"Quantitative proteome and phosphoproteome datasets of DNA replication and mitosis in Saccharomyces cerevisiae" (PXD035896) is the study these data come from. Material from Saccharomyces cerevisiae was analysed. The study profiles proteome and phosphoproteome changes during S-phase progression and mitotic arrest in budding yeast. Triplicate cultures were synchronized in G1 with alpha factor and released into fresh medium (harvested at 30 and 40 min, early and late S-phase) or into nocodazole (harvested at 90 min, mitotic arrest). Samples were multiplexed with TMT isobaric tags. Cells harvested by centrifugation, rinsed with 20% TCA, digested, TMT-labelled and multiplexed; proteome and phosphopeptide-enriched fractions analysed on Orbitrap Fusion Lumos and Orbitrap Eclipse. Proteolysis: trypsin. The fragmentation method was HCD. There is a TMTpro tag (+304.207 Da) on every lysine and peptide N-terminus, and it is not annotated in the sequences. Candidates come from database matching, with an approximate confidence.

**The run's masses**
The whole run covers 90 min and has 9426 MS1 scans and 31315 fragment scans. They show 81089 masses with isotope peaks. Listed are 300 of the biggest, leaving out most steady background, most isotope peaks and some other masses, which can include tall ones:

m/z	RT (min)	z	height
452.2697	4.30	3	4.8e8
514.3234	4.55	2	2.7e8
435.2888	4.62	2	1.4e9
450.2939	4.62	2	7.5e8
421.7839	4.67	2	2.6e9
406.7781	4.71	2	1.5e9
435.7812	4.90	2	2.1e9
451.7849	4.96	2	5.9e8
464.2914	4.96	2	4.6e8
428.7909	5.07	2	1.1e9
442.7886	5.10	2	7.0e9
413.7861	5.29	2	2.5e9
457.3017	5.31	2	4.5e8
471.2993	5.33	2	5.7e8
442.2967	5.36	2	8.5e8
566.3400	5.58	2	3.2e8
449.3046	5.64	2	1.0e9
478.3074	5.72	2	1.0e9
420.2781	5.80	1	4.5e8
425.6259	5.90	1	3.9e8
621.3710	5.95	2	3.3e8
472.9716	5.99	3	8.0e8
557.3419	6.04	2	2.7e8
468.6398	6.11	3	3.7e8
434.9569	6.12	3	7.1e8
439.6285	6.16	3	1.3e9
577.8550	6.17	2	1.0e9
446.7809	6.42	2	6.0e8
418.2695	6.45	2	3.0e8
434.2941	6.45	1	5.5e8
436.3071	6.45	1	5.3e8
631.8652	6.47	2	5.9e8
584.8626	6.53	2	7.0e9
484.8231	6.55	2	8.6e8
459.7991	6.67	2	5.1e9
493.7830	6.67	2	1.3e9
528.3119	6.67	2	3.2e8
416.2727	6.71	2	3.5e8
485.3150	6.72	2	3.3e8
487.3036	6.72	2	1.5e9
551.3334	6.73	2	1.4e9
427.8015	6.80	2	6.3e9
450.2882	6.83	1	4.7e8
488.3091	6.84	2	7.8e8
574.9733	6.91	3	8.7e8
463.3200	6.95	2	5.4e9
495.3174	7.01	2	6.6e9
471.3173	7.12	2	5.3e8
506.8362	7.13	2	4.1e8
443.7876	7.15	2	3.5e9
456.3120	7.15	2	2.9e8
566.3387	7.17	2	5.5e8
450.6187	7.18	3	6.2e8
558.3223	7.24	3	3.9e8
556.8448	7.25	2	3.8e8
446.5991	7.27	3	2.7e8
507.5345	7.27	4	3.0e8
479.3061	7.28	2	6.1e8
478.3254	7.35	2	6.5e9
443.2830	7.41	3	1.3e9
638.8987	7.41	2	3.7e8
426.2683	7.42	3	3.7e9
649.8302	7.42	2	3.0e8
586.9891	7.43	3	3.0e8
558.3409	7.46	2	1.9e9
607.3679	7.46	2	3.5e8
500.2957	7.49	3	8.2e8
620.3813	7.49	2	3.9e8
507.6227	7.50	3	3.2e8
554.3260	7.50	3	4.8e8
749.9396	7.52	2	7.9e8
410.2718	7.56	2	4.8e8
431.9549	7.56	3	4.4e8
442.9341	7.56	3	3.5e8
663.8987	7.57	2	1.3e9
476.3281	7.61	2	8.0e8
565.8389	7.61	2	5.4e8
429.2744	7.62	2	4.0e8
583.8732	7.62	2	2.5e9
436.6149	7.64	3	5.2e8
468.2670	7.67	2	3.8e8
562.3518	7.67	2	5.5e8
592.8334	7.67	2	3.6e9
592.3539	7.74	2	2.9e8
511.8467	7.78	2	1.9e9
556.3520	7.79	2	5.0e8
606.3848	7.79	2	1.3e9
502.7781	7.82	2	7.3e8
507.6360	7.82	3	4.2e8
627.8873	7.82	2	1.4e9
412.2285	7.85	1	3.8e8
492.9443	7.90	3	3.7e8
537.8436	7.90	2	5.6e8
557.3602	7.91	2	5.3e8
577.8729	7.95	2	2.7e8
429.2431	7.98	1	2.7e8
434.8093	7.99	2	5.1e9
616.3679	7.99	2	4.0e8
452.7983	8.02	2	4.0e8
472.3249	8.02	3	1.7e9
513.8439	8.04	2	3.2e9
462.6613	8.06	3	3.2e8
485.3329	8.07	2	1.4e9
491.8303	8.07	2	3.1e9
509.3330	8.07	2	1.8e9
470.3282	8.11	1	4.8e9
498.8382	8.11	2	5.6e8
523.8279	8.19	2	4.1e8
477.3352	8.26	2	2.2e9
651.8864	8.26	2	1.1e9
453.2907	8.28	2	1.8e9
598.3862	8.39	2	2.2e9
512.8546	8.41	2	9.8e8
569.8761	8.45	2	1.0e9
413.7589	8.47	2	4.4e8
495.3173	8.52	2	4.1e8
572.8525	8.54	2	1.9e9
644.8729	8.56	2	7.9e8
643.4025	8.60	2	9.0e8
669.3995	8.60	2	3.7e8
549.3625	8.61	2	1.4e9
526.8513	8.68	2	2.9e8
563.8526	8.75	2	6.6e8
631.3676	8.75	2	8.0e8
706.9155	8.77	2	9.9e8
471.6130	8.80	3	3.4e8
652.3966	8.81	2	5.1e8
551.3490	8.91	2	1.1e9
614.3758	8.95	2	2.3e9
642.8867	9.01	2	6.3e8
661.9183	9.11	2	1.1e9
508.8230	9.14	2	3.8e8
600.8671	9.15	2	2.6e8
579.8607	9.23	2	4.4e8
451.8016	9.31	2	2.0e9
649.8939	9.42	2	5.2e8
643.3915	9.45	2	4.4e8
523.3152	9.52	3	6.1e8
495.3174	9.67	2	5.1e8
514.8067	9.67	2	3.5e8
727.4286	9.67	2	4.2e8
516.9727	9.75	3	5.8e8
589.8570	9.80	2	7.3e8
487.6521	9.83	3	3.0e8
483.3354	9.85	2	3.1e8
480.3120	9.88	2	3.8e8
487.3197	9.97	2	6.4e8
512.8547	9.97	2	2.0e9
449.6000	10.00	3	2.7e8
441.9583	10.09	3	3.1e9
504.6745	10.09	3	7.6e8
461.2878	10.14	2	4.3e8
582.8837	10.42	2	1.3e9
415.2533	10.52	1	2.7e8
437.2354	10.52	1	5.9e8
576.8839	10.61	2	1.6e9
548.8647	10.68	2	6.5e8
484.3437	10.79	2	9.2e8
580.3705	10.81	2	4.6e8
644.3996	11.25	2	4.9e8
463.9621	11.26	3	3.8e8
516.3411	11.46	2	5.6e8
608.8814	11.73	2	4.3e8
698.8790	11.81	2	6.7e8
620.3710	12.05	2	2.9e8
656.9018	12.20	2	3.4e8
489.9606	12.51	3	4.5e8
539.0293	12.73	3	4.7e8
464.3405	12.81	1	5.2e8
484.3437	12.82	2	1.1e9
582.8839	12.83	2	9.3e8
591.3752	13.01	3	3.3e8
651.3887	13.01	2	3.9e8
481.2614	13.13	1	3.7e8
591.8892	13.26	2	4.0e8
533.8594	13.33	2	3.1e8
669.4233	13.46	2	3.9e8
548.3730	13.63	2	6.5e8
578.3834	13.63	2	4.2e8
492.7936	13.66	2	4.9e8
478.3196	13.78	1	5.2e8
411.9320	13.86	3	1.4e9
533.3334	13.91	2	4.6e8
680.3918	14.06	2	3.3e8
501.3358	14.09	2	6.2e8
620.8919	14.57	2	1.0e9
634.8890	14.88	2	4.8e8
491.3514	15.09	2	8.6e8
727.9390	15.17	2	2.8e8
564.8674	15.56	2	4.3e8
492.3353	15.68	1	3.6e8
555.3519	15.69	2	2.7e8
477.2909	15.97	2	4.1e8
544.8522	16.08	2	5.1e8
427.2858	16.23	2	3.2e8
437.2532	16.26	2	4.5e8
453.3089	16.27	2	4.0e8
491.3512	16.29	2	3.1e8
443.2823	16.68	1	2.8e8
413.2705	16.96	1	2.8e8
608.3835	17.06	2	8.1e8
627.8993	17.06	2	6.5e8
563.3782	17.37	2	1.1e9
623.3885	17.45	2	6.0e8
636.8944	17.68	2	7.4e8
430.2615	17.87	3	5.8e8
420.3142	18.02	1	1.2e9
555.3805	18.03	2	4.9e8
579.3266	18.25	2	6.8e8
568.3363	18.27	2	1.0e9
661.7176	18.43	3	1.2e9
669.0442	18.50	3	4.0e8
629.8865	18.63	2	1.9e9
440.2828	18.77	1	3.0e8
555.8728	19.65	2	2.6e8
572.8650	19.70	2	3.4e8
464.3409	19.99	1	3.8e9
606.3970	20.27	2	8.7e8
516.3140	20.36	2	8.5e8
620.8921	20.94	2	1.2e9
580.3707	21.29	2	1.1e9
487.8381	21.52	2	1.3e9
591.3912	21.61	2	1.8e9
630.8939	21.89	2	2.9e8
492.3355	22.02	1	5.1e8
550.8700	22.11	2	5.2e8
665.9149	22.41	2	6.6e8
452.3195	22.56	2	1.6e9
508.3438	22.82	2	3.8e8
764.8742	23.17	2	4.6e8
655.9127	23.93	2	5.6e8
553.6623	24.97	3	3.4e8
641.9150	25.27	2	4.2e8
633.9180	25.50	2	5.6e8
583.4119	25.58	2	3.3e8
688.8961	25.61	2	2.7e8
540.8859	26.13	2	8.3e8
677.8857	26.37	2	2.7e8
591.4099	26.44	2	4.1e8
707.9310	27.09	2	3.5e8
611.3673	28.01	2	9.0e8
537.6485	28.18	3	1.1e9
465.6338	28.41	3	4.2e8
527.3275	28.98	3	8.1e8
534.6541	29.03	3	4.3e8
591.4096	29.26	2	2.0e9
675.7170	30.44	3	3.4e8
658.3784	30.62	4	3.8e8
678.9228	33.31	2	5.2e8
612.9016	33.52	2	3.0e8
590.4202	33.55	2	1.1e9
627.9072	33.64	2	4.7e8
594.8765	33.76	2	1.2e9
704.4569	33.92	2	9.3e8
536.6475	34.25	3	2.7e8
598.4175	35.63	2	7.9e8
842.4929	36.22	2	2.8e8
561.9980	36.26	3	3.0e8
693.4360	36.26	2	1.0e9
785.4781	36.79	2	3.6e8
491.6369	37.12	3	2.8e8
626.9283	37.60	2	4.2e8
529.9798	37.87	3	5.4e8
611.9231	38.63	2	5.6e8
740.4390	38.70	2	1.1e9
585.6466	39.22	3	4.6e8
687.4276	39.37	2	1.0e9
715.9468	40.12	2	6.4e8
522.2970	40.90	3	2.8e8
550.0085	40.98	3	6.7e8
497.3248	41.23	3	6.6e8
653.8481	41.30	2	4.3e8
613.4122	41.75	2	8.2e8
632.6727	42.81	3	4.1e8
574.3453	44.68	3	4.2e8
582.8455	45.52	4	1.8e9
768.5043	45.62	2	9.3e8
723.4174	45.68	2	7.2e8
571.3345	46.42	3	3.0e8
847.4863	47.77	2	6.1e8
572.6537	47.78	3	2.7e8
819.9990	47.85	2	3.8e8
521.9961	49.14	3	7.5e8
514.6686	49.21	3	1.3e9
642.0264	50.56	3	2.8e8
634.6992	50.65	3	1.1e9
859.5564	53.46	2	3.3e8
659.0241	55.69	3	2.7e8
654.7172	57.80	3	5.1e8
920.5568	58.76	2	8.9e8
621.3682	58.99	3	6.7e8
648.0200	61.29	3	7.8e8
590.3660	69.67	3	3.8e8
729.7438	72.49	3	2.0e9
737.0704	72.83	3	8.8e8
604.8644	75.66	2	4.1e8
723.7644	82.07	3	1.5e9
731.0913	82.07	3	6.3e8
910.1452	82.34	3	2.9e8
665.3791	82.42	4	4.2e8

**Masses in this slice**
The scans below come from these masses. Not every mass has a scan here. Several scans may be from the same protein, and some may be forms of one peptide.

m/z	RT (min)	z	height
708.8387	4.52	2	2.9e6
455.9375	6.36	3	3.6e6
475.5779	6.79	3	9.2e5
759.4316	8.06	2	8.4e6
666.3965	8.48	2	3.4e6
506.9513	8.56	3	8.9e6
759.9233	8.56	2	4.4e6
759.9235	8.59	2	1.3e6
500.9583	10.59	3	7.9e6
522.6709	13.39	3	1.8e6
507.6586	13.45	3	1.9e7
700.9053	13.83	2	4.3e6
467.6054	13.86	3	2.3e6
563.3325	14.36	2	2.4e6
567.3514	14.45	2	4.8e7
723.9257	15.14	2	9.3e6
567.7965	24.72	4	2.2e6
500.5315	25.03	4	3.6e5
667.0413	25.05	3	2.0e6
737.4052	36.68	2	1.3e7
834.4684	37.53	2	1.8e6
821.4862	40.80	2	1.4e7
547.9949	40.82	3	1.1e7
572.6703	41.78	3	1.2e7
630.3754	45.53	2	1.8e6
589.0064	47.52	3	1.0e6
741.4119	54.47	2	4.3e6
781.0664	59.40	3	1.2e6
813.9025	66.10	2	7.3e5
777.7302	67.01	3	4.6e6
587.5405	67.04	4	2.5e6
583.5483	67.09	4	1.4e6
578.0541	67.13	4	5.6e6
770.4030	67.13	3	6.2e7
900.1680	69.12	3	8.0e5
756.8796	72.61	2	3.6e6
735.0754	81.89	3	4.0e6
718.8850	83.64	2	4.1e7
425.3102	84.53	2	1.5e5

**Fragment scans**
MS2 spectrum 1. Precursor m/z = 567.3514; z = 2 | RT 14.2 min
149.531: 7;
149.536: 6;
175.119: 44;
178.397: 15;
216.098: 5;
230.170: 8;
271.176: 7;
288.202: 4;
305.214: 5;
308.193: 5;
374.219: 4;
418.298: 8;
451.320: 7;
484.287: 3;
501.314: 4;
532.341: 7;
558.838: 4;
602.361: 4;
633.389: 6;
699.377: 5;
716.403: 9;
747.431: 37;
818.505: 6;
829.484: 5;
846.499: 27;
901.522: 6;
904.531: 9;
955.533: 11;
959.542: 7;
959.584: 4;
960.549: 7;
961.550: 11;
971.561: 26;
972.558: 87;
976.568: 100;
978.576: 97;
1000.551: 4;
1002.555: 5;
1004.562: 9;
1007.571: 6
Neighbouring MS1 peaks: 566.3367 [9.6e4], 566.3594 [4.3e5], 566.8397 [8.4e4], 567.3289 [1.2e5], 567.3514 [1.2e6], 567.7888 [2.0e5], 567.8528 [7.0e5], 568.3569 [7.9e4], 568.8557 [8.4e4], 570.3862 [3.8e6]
Sequence: LNTNVIR (very high)
From: 1,3-beta-glucanosyltransferase GAS1 (GAS1, P22146)
Fragment matches:
y1 175.12
y2-NH3 271.18
y2 288.20
cleaved tag 305.21
b1 418.30
y4-NH3 484.29
y4 501.31
b2 532.34
precursor-NH3^2+ 558.84
y5 602.36
b3 633.39
y6-NH3 699.38
y6 716.40
b4 747.43
a5 818.51
b5 846.50
b6 959.58

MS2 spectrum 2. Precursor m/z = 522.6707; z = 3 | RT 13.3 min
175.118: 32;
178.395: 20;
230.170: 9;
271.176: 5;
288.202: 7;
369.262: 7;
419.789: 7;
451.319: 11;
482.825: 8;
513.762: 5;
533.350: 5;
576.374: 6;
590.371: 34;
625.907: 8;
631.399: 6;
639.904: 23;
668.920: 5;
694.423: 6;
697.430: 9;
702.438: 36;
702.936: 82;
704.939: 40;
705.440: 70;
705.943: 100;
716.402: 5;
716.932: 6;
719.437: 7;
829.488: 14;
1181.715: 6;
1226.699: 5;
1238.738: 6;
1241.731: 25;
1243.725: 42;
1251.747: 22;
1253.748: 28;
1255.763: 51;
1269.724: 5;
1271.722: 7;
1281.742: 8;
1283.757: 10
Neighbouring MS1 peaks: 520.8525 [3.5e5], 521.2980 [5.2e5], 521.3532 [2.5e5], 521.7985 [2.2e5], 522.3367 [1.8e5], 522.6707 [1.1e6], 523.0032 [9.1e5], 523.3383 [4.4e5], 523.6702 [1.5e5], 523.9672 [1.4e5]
Relative to scan 1, this peptide measures about 432.30 Da heavier. Recurring here: that scan's y1, y2 and y6.
Sequence: KLNTNVIR (very high)
From: 1,3-beta-glucanosyltransferase GAS1 (GAS1, P22146)
Fragment matches:
y1 175.12
y2-NH3 271.18
y2 288.20
b1^2+ 369.26
b3^2+ 482.83
b4^2+ 533.35
b5^2+ 590.37
b6^2+ 639.90
y6 716.40
y7 829.49

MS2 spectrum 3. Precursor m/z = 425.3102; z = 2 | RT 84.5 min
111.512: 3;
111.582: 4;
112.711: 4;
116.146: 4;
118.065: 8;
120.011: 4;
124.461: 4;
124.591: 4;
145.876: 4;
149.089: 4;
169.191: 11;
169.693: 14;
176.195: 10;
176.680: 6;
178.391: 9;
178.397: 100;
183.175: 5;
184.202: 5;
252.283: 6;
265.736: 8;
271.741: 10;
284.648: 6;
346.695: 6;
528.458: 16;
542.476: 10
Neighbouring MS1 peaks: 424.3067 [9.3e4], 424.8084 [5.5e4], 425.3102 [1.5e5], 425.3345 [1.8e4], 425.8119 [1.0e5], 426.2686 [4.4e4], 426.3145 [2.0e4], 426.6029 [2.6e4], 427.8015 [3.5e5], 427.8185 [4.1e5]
Sequence: no peptide assigned

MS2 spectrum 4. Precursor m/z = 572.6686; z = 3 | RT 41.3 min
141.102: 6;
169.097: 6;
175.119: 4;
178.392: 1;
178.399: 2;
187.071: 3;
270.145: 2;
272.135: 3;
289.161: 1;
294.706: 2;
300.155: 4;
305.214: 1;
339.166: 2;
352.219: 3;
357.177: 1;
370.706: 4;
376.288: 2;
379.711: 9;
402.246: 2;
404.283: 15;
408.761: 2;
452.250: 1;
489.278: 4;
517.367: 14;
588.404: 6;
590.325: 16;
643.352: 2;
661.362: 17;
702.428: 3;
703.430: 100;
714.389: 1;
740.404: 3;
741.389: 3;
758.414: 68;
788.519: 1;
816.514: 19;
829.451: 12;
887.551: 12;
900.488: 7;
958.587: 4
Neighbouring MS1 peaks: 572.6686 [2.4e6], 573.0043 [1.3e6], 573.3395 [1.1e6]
Sequence: VIADLAAPATSINR (very high)
From: 1,3-beta-glucanosyltransferase GAS1 (GAS1, P22146)
Fragment matches:
int AP-CO 141.10
int AP 169.10
y1 175.12
int AD 187.07
int PAT 270.15
y2-NH3 272.14
y2 289.16
int IAD 300.16
cleaved tag 305.21
int PATS 357.18
y7-H2O^2+ 370.71
a1 376.29
y7^2+ 379.71
y3 402.25
b1 404.28
y4 489.28
b2 517.37
b3 588.40
y5 590.33
y6-H2O 643.35
y6 661.36
b4 703.43
y7-H2O 740.40
y7-NH3 741.39
y7 758.41
a5 788.52
b5 816.51
y8 829.45
b6 887.55
y9 900.49
b7 958.59

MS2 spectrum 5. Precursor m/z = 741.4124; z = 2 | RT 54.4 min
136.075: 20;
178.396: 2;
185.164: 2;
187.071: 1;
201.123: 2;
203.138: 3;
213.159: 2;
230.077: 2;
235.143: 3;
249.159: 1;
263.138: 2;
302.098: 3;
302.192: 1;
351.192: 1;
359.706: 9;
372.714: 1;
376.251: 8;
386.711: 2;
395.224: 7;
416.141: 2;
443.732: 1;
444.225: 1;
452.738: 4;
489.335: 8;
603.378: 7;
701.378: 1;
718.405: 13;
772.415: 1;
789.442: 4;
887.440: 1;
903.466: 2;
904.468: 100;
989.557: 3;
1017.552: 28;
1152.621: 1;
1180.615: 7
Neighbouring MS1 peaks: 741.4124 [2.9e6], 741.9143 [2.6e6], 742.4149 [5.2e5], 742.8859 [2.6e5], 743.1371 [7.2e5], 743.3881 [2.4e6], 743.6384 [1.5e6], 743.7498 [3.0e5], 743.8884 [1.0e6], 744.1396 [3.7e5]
Sequence: ALNDADIYVIA (very high)
From: 1,3-beta-glucanosyltransferase GAS1 (GAS1, P22146)
Fragment matches:
imm. Y 136.08
int VI-CO 185.16
int DA 187.07
y2 203.14
int VI 213.16
int ND 230.08
int YV-CO 235.14
int YV 263.14
int DAD 302.10
b1 376.25
int NDAD 416.14
b2 489.34
b3 603.38
b4-NH3 701.38
b4 718.41
b5-NH3 772.42
b5 789.44
b6-NH3 887.44
b6 904.47
a7 989.56
b7 1017.55
a8 1152.62
b8 1180.62

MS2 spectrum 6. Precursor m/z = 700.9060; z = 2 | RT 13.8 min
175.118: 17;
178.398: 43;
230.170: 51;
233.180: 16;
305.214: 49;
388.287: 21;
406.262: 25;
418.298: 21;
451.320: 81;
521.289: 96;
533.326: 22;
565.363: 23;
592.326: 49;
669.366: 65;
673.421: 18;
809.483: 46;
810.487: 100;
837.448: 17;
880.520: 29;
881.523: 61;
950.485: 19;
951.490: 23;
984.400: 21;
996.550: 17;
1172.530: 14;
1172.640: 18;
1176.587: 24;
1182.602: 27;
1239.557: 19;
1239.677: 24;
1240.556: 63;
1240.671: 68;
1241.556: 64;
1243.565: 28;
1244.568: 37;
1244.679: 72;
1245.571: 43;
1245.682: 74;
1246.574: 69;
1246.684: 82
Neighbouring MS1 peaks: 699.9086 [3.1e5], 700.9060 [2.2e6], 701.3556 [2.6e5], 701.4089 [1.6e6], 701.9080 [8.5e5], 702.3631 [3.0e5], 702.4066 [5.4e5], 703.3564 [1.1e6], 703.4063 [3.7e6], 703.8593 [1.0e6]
Sequence: TDAPFNK (very high)
From: Large ribosomal subunit protein eL18B (RPL18B, P0CX50)
Fragment matches:
cleaved tag 305.21
b1 406.26
y1 451.32
b2 521.29
y2 565.36
b3 592.33
y4 809.48
y5 880.52
b6 950.49
b6 M+1 951.49

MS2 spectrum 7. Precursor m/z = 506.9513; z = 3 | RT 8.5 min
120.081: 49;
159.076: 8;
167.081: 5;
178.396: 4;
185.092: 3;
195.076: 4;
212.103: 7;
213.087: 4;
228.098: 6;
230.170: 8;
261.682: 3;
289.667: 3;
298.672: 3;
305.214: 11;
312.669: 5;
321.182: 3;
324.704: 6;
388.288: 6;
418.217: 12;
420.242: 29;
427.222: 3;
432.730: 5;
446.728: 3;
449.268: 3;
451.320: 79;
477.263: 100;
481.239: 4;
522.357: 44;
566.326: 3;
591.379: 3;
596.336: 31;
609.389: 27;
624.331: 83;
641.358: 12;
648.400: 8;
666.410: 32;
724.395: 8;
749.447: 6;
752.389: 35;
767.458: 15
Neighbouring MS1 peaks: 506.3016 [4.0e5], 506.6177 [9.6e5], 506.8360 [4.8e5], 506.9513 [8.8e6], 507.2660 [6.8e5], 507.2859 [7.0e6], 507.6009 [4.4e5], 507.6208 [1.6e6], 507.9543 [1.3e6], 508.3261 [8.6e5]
Sequence: N(deam)GFQTGSAK (very high)
From: Large ribosomal subunit protein eL37B (RPL37B, P51402)
Fragment matches:
imm. F 120.08
int TG 159.08
y2^2+ 261.68
cleaved tag 305.21
y4-H2O^2+ 324.70
b1 420.24
a2 449.27
y1 451.32
b2 477.26
y2 522.36
y3-H2O 591.38
a3 596.34
y3 609.39
b3 624.33
y4-H2O 648.40
y4 666.41
a4 724.40
y5-H2O 749.45
b4 752.39
y5 767.46

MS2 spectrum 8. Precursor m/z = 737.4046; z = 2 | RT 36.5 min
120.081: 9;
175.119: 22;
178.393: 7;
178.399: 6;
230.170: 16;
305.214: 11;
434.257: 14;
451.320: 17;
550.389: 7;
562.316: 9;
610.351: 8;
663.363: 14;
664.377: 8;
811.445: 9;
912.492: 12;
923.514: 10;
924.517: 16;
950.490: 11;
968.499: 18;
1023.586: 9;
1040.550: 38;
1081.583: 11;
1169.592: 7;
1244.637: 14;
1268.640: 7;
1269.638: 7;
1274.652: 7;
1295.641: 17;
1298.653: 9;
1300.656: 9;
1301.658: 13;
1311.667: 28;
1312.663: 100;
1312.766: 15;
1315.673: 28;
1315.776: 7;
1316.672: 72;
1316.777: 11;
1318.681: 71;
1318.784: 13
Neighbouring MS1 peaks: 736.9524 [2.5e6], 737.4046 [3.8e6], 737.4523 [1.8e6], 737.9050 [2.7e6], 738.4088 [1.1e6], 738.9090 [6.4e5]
Sequence: EQTFGTLFAR (very high)
From: 1,3-beta-glucan synthase component FKS1 (FKS1, P38631) (or a close relative)
Fragment matches:
imm. F 120.08
y1 175.12
cleaved tag 305.21
b1 434.26
b2 562.32
b3 663.36
y6 664.38
y7 811.45
y8 912.49
b6-H2O 950.49
b6 968.50
y9 1040.55
b7 1081.58

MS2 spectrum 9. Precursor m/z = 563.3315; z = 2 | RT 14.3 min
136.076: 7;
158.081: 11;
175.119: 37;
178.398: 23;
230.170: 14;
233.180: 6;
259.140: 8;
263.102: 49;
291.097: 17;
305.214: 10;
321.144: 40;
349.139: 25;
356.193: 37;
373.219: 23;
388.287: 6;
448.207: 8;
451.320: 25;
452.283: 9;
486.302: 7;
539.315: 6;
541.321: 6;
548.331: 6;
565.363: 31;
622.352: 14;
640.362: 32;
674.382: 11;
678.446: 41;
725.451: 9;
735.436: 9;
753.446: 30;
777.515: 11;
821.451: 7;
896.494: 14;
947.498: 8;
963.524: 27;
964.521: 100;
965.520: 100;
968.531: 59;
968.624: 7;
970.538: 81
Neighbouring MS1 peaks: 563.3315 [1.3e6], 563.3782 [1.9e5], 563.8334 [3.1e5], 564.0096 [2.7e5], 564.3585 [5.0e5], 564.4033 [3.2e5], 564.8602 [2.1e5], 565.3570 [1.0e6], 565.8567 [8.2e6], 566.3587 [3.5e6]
Sequence: FSTIPTR (very high)
From: Mediator of RNA polymerase II transcription subunit 19 (ROX3, P25046)
Fragment matches:
y1 175.12
y2-NH3 259.14
cleaved tag 305.21
y3-NH3 356.19
y3 373.22
b1 452.28
y4 486.30
b2 539.32
b3-H2O 622.35
b3 640.36
y6 674.38
a4 725.45
b4-H2O 735.44
b4 753.45

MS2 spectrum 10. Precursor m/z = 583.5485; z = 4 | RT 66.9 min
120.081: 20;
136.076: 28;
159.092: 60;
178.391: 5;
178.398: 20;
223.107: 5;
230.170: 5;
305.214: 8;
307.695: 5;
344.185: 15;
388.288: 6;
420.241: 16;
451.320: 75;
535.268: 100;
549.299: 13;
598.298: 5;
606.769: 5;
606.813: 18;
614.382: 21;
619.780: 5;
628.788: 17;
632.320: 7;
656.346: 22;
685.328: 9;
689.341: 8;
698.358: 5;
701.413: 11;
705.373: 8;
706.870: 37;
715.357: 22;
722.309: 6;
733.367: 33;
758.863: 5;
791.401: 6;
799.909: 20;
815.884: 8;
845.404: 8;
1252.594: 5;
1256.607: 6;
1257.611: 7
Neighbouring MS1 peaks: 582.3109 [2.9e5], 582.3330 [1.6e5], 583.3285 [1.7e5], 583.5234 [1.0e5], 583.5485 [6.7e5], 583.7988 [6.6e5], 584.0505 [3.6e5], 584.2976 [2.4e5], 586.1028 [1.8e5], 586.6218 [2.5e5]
Sequence: DDPTWTVDLFNSYK and a sodium ion in place of a proton (+21.982 Da), position not fixed by the fragments (high)
From: 1,3-beta-glucanosyltransferase GAS1 (GAS1, P22146)
Fragment matches:
imm. F 120.08
imm. Y 136.08
imm. W 159.09
cleaved tag 305.21
y2^2+ 307.70
b1 420.24
y1 451.32
b2 535.27
y7-NH3^2+ 598.30
y7^2+ 606.81
y2 614.38
b3 632.32
y8^2+ 656.35
y9-NH3^2+ 698.36
y3 701.41
a4 705.37
y9^2+ 706.87
b4-H2O 715.36
int PTWTVD(na) 722.31
b4 733.37
y10-NH3^2+ 791.40
y10^2+ 799.91

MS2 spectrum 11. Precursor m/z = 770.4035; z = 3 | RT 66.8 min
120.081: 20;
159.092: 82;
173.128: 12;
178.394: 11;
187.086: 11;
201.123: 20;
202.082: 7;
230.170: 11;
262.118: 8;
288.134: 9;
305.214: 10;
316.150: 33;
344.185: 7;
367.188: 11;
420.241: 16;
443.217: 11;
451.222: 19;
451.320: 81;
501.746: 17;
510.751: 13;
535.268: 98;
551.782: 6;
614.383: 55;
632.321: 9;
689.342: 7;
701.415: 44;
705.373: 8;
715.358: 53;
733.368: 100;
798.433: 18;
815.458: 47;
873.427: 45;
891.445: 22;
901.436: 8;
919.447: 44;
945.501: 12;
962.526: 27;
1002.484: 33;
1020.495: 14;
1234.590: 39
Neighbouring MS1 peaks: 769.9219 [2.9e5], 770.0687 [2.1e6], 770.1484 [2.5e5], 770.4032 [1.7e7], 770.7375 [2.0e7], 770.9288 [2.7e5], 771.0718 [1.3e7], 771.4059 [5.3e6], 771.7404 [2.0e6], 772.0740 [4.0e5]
Relative to scan 10, the neutral mass is about 21.98 Da lighter. Recurring here: scan 10's b1, b2, b3, b4, y1, y2 and y3.
Sequence: DDPTWTVDLFNSYK (very high)
From: 1,3-beta-glucanosyltransferase GAS1 (GAS1, P22146)
Fragment matches:
imm. F 120.08
imm. W 159.09
int TV-CO 173.13
int TV 201.12
int NS 202.08
int FN 262.12
int TW 288.13
cleaved tag 305.21
int TVD 316.15
b1 420.24
y1 451.32
b2 535.27
y2 614.38
b3 632.32
y3 701.42
a4 705.37
b4-H2O 715.36
b4 733.37
y4-NH3 798.43
y4 815.46
b5-H2O 901.44
b5 919.45
y5 962.53
b6-H2O 1002.48
b6 1020.50
b8 1234.59

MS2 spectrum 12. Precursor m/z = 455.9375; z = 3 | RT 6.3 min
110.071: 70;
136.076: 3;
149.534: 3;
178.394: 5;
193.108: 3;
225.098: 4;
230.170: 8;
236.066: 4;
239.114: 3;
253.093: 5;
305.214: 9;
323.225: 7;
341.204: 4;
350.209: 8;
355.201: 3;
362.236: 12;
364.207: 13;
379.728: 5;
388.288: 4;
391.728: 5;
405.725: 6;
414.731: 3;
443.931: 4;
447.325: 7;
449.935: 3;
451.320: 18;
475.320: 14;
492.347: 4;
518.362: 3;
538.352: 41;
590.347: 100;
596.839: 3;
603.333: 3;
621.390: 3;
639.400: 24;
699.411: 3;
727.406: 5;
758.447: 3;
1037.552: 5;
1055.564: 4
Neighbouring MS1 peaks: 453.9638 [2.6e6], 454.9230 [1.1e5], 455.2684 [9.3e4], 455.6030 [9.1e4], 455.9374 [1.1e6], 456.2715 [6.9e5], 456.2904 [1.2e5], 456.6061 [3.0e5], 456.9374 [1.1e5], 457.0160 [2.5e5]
Sequence: GIDHTSK (very high)
From: Large ribosomal subunit protein eL18B (RPL18B, P0CX50)
Fragment matches:
imm. H 110.07
int DH-CO 225.10
int HT 239.11
int DH 253.09
cleaved tag 305.21
b4-H2O^2+ 355.20
b1 362.24
b4^2+ 364.21
y4-H2O^2+ 379.73
b5-H2O^2+ 405.73
b5^2+ 414.73
a2 447.33
precursor-H2O^3+ 449.94
y1 451.32
b2 475.32
y2 538.35
b3 590.35
y3-H2O 621.39
y3 639.40
a4 699.41
b4 727.41
y4-H2O 758.45

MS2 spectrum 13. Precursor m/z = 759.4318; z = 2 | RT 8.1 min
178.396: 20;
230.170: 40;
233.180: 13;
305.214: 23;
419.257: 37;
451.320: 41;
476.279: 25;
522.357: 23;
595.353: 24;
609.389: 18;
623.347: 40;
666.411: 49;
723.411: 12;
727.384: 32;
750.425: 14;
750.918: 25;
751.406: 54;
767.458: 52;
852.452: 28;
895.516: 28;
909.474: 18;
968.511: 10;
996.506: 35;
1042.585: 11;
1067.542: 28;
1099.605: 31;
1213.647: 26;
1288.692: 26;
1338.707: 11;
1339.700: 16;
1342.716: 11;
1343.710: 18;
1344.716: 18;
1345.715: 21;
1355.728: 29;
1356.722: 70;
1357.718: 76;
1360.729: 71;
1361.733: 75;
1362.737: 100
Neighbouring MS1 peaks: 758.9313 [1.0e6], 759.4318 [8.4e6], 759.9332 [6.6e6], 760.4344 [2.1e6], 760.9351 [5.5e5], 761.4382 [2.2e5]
Compared with scan 7, this peptide measures about 0.98 Da lighter. Recurring here: scan 7's y1, y2, y3, y4 and y5. Shifted by that mass: scan 7's b1 to 419.26, b2 to 476.28, b3 to 623.35, b4 to 751.41.
Sequence: NGFQTGSAK (very high)
From: Large ribosomal subunit protein eL37B (RPL37B, P51402)
Fragment matches:
cleaved tag 305.21
b1 419.26
y1 451.32
b2 476.28
y2 522.36
a3 595.35
y3 609.39
b3 623.35
y4 666.41
a4 723.41
precursor-H2O^2+ 750.43
precursor-NH3^2+ 750.92
b4 751.41
y5 767.46
b5 852.45
y6 895.52
b6 909.47
a7 968.51
b7 996.51
y7 1042.59
b8 1067.54
y8 1099.61

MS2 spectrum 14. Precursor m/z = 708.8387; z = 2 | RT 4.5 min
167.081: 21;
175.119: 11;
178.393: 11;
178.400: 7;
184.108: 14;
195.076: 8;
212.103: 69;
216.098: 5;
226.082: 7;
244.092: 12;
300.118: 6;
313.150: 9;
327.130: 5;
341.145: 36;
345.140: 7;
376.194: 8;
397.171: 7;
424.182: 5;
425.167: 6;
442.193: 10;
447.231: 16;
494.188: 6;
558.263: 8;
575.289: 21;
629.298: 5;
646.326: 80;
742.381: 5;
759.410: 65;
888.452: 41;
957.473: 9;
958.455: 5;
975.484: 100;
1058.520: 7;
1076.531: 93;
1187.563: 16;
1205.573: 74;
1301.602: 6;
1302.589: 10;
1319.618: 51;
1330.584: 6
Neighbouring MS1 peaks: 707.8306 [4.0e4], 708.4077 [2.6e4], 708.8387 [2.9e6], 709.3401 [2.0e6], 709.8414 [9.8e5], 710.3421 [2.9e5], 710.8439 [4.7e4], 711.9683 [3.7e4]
Sequence: unidentified

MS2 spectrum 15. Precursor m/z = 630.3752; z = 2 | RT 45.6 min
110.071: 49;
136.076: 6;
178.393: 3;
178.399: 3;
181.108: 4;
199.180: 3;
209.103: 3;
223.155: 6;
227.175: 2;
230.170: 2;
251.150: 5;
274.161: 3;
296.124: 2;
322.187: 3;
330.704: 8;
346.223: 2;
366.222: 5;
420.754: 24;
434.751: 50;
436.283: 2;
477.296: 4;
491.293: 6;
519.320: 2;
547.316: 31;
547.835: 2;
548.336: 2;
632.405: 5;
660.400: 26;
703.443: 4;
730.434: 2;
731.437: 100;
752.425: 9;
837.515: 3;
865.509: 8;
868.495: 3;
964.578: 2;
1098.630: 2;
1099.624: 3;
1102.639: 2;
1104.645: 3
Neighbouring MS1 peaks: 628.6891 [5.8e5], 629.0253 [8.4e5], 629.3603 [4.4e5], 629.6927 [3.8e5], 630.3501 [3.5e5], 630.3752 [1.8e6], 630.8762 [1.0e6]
Sequence: GGQIAHILF (very high)
From: Mediator of RNA polymerase II transcription subunit 19 (ROX3, P25046)
Fragment matches:
imm. H 110.07
int AH-CO 181.11
int IL-CO 199.18
int AH 209.10
int HI-CO 223.16
int IL 227.18
int HI 251.15
int IAH 322.19
b6^2+ 434.75
b7^2+ 491.29
a3 519.32
b3 547.32
b8^2+ 547.84
b8^2+ M+1 548.34
a4 632.41
b4 660.40
a5 703.44
b5 731.44
b6 868.50

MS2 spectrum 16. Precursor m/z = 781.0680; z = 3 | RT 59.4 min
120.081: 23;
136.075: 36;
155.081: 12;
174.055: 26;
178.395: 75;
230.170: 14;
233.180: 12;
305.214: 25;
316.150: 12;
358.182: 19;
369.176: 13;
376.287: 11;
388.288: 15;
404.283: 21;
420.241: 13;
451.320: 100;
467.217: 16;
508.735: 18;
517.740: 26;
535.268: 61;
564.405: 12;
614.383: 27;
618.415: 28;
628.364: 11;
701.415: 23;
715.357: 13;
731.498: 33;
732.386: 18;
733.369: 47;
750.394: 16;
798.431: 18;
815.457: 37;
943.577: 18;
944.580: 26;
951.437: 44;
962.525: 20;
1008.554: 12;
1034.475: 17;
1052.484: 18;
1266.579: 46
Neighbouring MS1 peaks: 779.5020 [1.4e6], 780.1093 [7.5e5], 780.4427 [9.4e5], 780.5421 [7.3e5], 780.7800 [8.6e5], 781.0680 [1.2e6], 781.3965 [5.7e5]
Against scan 11, the neutral mass is about 31.99 Da heavier. The peaks in common include scan 11's b1, b2, b4, y1, y2, y3, y4 and y5. Moved by the same mass: that scan's b5 to 951.44, b6 to 1052.48, b8 to 1266.58.
Sequence: DDPTW(diox)TVDLFNSYK (high)
From: 1,3-beta-glucanosyltransferase GAS1 (GAS1, P22146)
Fragment matches:
imm. F 120.08
imm. Y 136.08
cleaved tag 305.21
int TVD 316.15
b1 420.24
y1 451.32
b2 535.27
y2 614.38
y3 701.42
b4-H2O 715.36
b4 733.37
y4-NH3 798.43
y4 815.46
b5 951.44
y5 962.53
b6-H2O 1034.48
b6 1052.48
b8 1266.58

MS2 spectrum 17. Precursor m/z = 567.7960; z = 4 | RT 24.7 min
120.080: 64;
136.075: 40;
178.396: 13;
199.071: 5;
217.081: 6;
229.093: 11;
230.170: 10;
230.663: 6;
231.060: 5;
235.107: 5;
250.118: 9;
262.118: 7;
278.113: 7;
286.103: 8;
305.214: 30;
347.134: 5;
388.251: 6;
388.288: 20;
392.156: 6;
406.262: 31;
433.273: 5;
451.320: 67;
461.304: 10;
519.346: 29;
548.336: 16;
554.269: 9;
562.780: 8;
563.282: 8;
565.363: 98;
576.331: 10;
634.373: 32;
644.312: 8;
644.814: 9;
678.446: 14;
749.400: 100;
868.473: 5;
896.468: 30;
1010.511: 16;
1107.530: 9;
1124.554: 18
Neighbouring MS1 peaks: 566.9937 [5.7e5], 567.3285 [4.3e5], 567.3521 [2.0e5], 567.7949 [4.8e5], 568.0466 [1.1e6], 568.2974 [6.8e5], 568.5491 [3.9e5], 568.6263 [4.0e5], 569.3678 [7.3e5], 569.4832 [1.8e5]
Sequence: TLDDFNNYSSEINK (very high)
From: 1,3-beta-glucanosyltransferase GAS1 (GAS1, P22146)
Fragment matches:
imm. F 120.08
imm. Y 136.08
int SE-H2O 199.07
int SE 217.08
int NN 229.09
int DD 231.06
int NY-CO 250.12
int FN 262.12
int NY 278.11
cleaved tag 305.21
int NNY 392.16
b1 406.26
y1 451.32
b2 519.35
y2-NH3 548.34
y2 565.36
b3 634.37
y3 678.45
b4 749.40
a5 868.47
b5 896.47
b6 1010.51
b7-NH3 1107.53
b7 1124.55

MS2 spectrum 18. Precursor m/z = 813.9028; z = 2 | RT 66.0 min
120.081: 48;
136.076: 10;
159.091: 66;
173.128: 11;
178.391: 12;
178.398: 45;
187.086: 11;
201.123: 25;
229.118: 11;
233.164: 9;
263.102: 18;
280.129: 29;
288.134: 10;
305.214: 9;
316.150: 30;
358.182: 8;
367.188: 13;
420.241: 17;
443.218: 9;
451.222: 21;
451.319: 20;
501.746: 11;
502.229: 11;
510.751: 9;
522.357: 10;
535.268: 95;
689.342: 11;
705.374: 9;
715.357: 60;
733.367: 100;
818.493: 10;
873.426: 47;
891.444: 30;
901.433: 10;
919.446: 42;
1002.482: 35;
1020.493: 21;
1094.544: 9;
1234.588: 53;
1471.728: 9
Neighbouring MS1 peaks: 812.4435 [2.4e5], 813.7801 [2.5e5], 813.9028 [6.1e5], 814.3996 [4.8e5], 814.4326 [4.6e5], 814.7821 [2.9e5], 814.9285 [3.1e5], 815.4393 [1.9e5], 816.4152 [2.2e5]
Compared with scan 11, this peptide measures about 682.40 Da lighter. Shared peaks include that scan's b1, b2, b4, b5, b6 and b8. Moved by the same mass: scan 11's y5 to 280.13 (y2 here).
Sequence: DDPTWTVDLFN (very high)
From: 1,3-beta-glucanosyltransferase GAS1 (GAS1, P22146)
Fragment matches:
imm. F 120.08
imm. W 159.09
int TV-CO 173.13
int TV 201.12
int DL 229.12
y2-NH3 263.10
y2 280.13
int TW 288.13
cleaved tag 305.21
int TVD 316.15
b1 420.24
int WTVD 502.23
b2 535.27
a4 705.37
b4-H2O 715.36
b4 733.37
b5-H2O 901.43
b5 919.45
b6-H2O 1002.48
b6 1020.49
b8 1234.59

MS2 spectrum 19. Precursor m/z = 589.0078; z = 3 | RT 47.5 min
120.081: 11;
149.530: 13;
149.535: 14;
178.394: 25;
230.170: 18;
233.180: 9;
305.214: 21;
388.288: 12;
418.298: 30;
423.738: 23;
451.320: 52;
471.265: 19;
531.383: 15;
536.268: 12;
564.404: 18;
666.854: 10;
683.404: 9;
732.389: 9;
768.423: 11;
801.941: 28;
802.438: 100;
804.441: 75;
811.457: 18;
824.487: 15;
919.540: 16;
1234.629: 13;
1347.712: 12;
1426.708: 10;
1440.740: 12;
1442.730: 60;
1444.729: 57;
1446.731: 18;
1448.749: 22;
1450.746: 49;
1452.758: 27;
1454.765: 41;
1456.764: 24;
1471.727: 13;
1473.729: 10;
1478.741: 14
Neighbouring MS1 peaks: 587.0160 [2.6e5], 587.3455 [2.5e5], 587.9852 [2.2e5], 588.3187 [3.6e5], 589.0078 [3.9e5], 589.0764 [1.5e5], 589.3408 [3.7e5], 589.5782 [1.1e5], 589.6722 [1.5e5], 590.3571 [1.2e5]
Sequence: ILATTDMEIK with a sodium ion in place of a proton (+21.982 Da); the site is not settled (high)
From: 1,3-beta-glucan synthase component FKS1 (FKS1, P38631) (or a close relative)
Fragment matches:
cleaved tag 305.21
b1 418.30
y4^2+ 423.74
y1 451.32
b2 531.38
y2 564.40
b6 919.54
y8 1234.63
y9 1347.71

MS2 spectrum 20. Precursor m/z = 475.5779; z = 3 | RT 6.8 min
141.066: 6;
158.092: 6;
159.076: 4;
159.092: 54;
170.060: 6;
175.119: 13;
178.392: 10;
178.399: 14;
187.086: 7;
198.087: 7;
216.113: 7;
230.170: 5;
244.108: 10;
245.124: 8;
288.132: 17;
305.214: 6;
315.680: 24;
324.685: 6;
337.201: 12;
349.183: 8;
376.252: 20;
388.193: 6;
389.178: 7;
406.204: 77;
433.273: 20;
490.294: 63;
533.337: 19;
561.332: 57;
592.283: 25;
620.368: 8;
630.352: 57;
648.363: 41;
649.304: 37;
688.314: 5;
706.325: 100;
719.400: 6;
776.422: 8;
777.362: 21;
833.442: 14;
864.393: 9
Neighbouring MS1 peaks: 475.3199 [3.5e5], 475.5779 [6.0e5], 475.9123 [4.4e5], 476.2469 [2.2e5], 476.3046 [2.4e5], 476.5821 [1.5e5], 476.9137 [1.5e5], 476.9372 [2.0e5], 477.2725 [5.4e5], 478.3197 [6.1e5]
Sequence: AGGASAGGWGSSR (very high)
From: ATP-dependent RNA helicase DED1 (DED1, P06634)
Fragment matches:
int AS-H2O 141.07
y1-NH3 158.09
int AS 159.08
imm. W 159.09
y1 175.12
int GW-CO 216.11
int GW 244.11
y2-NH3 245.12
y5-NH3^2+ 288.13
cleaved tag 305.21
y3 349.18
b1 376.25
y4-H2O 388.19
y4-NH3 389.18
y4 406.20
b2 433.27
b3 490.29
a4 533.34
b4 561.33
y5 592.28
a5 620.37
b5-H2O 630.35
b5 648.36
y6 649.30
y7-H2O 688.31
y7 706.33
b6 719.40
b7 776.42
y8 777.36
b8 833.44
y9 864.39

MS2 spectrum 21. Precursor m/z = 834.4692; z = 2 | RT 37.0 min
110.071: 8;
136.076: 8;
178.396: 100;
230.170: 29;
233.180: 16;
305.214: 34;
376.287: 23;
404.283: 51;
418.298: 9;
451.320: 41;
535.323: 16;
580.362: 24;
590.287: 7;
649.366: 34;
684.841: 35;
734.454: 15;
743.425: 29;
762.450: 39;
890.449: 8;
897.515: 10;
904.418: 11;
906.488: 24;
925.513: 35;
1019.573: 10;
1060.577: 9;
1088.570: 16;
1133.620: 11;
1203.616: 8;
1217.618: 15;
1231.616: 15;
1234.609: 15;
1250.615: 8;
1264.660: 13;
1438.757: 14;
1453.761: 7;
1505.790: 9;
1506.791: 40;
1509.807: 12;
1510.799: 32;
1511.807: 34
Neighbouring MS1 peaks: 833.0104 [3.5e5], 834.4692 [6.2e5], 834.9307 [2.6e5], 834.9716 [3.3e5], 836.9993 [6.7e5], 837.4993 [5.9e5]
Sequence: VMNLYYEK (very high)
From: 1,3-beta-glucanosyltransferase GAS1 (GAS1, P22146)
Fragment matches:
imm. Y 136.08
cleaved tag 305.21
a1 376.29
b1 404.28
y1 451.32
b2 535.32
y2 580.36
b3 649.37
a4 734.45
y3 743.43
b4 762.45
a5 897.52
y4 906.49
b5 925.51
y5 1019.57
a6 1060.58
b6 1088.57
y6 1133.62
b7 1217.62
y7 1264.66

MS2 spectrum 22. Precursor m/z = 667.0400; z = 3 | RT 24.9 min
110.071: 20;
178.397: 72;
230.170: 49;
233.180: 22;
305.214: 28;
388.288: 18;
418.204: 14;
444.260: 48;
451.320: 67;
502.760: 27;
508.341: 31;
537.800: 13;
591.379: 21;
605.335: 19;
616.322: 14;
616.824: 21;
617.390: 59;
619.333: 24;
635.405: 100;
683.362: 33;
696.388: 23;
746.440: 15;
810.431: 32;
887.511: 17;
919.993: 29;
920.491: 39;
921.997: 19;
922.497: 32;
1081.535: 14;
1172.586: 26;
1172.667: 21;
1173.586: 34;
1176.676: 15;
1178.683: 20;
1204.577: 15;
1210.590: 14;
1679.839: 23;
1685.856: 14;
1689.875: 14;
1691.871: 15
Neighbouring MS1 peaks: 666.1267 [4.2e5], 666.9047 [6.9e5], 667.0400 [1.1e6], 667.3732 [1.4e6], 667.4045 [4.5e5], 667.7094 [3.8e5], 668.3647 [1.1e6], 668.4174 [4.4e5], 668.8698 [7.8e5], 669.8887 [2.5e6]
Sequence: YLDNHGLNIM(ox)GK (high)
From: Large ribosomal subunit protein mL44 (MRPL3, P36516)
Fragment matches:
imm. H 110.07
cleaved tag 305.21
y1 451.32
b6^2+ 502.76
y2 508.34
y3-CH4SO 591.38
b8^2+ 616.32
b3 696.39
b4 810.43

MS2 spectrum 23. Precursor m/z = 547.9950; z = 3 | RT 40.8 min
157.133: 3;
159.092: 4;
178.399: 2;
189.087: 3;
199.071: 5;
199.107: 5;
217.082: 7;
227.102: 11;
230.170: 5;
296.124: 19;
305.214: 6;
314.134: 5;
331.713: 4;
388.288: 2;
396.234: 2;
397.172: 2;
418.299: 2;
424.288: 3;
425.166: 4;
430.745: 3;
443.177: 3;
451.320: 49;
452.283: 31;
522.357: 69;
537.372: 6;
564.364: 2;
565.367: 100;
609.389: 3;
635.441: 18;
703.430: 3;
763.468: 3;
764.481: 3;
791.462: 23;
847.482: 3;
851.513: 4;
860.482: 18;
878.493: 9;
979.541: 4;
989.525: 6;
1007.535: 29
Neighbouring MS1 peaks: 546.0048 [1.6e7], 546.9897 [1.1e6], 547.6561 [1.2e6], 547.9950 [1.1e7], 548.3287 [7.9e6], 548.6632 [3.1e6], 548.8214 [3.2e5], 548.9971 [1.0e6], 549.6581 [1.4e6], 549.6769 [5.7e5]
Sequence: FLPESELAK (very high)
From: Large ribosomal subunit protein mL44 (MRPL3, P36516)
Fragment matches:
int ES-CO 189.09
int ES-H2O 199.07
int PE-CO 199.11
int ES 217.08
int PE 227.10
int PES-H2O 296.12
cleaved tag 305.21
int PES 314.13
a1 424.29
int PESE 443.18
y1 451.32
b1 452.28
y2 522.36
a2 537.37
b2 565.37
y3 635.44
a4 763.47
y4 764.48
b4 791.46
y5 851.51
b5-H2O 860.48
b5 878.49
a6 979.54
b6-H2O 989.53
b6 1007.54

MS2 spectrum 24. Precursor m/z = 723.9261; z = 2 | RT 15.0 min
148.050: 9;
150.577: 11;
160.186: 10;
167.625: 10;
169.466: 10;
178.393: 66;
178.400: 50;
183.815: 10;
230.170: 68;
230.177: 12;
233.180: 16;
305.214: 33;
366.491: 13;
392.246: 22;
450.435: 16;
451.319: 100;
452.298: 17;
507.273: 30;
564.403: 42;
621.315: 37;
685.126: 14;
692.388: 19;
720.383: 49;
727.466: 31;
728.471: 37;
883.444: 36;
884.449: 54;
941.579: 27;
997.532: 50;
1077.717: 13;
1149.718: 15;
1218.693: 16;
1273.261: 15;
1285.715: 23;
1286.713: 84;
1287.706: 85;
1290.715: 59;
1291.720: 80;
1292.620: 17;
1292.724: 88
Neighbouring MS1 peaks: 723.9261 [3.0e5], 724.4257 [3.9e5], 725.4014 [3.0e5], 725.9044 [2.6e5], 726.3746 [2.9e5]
Sequence: SDNVYLK (very high)
From: Large ribosomal subunit protein eL18B (RPL18B, P0CX50)
Fragment matches:
cleaved tag 305.21
b1 392.25
y1 451.32
b2 507.27
y2 564.40
b3 621.32
a4 692.39
b4 720.38
y3 727.47
b5 883.44

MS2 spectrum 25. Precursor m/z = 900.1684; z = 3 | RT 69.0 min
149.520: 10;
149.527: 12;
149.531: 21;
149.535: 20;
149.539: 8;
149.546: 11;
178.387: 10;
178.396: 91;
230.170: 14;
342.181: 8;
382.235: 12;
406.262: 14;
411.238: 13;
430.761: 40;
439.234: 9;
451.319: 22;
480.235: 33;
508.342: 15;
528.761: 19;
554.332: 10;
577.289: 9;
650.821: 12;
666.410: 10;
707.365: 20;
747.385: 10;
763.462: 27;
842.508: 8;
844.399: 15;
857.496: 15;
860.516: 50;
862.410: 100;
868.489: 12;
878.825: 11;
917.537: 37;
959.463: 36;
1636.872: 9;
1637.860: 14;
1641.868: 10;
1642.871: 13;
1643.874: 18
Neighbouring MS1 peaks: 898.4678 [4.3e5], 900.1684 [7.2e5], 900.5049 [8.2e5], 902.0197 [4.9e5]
Sequence: TPEDDPPPFIVAVVGPPGTGK (very high)
From: Ribosome biogenesis protein BMS1 (BMS1, Q08965)
Fragment matches:
int PPF 342.18
y5^2+ 382.24
b1 406.26
y6^2+ 430.76
int PPPF 439.23
y1 451.32
y2 508.34
int PPFIV 554.33
y4 666.41
b4 747.39
y5 763.46
y6-H2O 842.51
b5-H2O 844.40
y6 860.52
b5 862.41
y7 917.54
b6 959.46

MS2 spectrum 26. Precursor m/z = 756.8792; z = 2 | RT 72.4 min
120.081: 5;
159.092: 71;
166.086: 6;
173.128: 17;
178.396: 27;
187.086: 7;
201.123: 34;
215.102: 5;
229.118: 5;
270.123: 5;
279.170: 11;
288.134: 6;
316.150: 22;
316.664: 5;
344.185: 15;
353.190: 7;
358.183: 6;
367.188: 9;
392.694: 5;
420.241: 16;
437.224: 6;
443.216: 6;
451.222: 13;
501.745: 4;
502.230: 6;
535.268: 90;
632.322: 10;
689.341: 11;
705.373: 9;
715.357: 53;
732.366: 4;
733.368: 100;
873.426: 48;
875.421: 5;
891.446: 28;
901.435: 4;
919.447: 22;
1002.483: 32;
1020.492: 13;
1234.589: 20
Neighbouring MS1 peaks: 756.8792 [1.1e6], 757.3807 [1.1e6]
Compared with scan 18, this peptide measures about 114.05 Da lighter. Recurring here: scan 18's b1, b2, b4, b5, b6 and b8. Moved by the same mass: that scan's y2 to 166.09 (y1 here).
Sequence: DDPTWTVDLF (very high)
From: 1,3-beta-glucanosyltransferase GAS1 (GAS1, P22146)
Fragment matches:
imm. F 120.08
imm. W 159.09
y1 166.09
int TV-CO 173.13
int TV 201.12
int VD 215.10
int DL 229.12
int TW-H2O 270.12
y2 279.17
int TW 288.13
int TVD 316.15
b1 420.24
int WTVD 502.23
b2 535.27
b3 632.32
a4 705.37
b4-H2O 715.36
b4 733.37
a5 891.45
b5-H2O 901.44
b5 919.45
b6-H2O 1002.48
b6 1020.49
b8 1234.59

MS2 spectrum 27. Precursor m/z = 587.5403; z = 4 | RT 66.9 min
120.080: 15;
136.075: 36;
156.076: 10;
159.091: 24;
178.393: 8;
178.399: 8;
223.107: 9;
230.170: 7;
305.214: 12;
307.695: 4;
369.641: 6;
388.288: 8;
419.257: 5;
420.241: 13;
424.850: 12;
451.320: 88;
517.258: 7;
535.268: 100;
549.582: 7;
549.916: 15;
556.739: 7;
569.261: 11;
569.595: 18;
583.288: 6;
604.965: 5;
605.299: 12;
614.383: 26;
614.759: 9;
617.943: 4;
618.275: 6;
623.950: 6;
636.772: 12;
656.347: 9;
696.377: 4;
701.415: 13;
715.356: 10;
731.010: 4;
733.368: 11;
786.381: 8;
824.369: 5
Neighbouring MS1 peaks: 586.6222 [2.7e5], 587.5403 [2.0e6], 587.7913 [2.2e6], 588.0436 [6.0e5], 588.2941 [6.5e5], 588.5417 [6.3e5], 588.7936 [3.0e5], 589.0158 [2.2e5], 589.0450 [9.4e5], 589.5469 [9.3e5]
Sequence: DDPTWTVDLFNSYK with a calcium ion in place of two protons (+37.947 Da) (unlocalised) (low)
From: 1,3-beta-glucanosyltransferase GAS1 (GAS1, P22146), if the peptide is right
Fragment matches:
imm. F 120.08
imm. Y 136.08
imm. W 159.09
cleaved tag 305.21
y2^2+ 307.70
b1 420.24
y1 451.32
b2-H2O 517.26
b2 535.27
precursor-NH3^4+ 583.29
y2 614.38
y3 701.42
b4-H2O 715.36
b4 733.37

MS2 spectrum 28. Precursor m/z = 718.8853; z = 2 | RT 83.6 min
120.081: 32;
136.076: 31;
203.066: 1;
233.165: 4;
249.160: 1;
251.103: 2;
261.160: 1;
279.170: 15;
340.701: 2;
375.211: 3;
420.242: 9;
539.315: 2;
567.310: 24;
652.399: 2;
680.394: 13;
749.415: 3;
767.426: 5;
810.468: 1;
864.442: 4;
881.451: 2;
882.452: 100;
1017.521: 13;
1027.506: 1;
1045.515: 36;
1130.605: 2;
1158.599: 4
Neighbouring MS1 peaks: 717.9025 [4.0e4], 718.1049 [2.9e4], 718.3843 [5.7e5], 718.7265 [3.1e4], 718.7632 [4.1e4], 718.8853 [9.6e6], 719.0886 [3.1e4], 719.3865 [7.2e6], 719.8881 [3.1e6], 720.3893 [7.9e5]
Sequence: DFLSDYIFL (very high)
From: ATP-dependent RNA helicase DED1 (DED1, P06634)
Fragment matches:
imm. F 120.08
imm. Y 136.08
int SD 203.07
y2-H2O 261.16
y2 279.17
b1 420.24
a2 539.32
b2 567.31
a3 652.40
b3 680.39
b4-H2O 749.42
b4 767.43
b5-H2O 864.44
b5 882.45
y8 1017.52
b6-H2O 1027.51
b6 1045.52
a7 1130.61
b7 1158.60

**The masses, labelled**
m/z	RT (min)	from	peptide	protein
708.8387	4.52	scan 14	no label	-
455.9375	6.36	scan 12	GIDHTSK	RPL18B
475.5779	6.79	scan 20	AGGASAGGWGSSR	DED1
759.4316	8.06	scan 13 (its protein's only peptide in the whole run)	NGFQTGSAK	RPL37B (rests on one peptide)
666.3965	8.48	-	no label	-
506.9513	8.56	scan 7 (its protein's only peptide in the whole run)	N(deam)GFQTGSAK	RPL37B (rests on one peptide)
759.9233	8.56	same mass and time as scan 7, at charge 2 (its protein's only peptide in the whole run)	N(deam)GFQTGSAK	RPL37B (rests on one peptide)
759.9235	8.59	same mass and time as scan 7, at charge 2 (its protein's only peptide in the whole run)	N(deam)GFQTGSAK	RPL37B (rests on one peptide)
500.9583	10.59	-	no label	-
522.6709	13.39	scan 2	KLNTNVIR	GAS1
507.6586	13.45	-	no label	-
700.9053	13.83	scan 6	TDAPFNK	RPL18B
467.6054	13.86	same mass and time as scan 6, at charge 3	TDAPFNK	RPL18B
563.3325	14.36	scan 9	FSTIPTR	ROX3
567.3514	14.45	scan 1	LNTNVIR	GAS1
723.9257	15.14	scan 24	SDNVYLK	RPL18B
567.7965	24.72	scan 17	TLDDFNNYSSEINK	GAS1
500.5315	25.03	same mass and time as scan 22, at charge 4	YLDNHGLNIM(ox)GK	MRPL3
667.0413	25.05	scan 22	YLDNHGLNIM(ox)GK	MRPL3
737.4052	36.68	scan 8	EQTFGTLFAR	FKS1 (or a close relative)
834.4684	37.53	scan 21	VMNLYYEK	GAS1
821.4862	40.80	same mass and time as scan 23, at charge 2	FLPESELAK	MRPL3
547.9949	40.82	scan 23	FLPESELAK	MRPL3
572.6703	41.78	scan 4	VIADLAAPATSINR	GAS1
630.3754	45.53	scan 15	GGQIAHILF	ROX3
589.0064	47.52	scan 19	ILATTDMEIK with a sodium ion in place of a proton (+21.982 Da) (unlocalised)	FKS1 (or a close relative)
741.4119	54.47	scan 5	ALNDADIYVIA	GAS1
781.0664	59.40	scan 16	DDPTW(diox)TVDLFNSYK	GAS1
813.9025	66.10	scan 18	DDPTWTVDLFN	GAS1
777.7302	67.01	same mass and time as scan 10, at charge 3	DDPTWTVDLFNSYK plus a sodium ion in place of a proton (+21.982 Da), site not determined	GAS1
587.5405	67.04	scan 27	DDPTWTVDLFNSYK, carrying a calcium ion in place of two protons (+37.947 Da) at an undetermined site (only a guess)	GAS1, if the peptide is right
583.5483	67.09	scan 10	DDPTWTVDLFNSYK, carrying a sodium ion in place of a proton (+21.982 Da) at an undetermined site	GAS1
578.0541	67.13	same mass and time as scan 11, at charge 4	DDPTWTVDLFNSYK	GAS1
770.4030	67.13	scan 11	DDPTWTVDLFNSYK	GAS1
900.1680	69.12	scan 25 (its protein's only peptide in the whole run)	TPEDDPPPFIVAVVGPPGTGK	BMS1 (rests on one peptide)
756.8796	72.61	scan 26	DDPTWTVDLF	GAS1
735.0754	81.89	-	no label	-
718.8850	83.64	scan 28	DFLSDYIFL	DED1
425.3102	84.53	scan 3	no label	-

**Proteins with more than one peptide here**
- Scans 1, 2, 4, 5, 10, 11, 16, 17, 18, 21 and 26: 9 peptides of 1,3-beta-glucanosyltransferase GAS1 (GAS1, P22146). These scans cover residues 83-90, 106-141, 315-328 and 430-437 of its 559 residues. Scan 27 may belong here too.
- Scans 6, 12 and 24: 3 peptides of Large ribosomal subunit protein eL18B (RPL18B, P0CX50). These scans cover residues 2-8, 21-27 and 40-46 of its 186 residues.
- Scans 8 and 19: 2 peptides of 1,3-beta-glucan synthase component FKS1 (FKS1, P38631). These scans cover residues 734-743 and 1173-1182 of its 1876 residues. Each could also come from a close relative.
- Scans 9 and 15: 2 peptides of Mediator of RNA polymerase II transcription subunit 19 (ROX3, P25046). These scans cover residues 75-81 and 86-94 of its 220 residues.
- Scans 20 and 28: 2 peptides of ATP-dependent RNA helicase DED1 (DED1, P06634). These scans cover residues 354-362 and 559-571 of its 604 residues.
- Scans 22 and 23: 2 peptides of Large ribosomal subunit protein mL44 (MRPL3, P36516). These scans cover residues 64-72 and 149-160 of its 390 residues.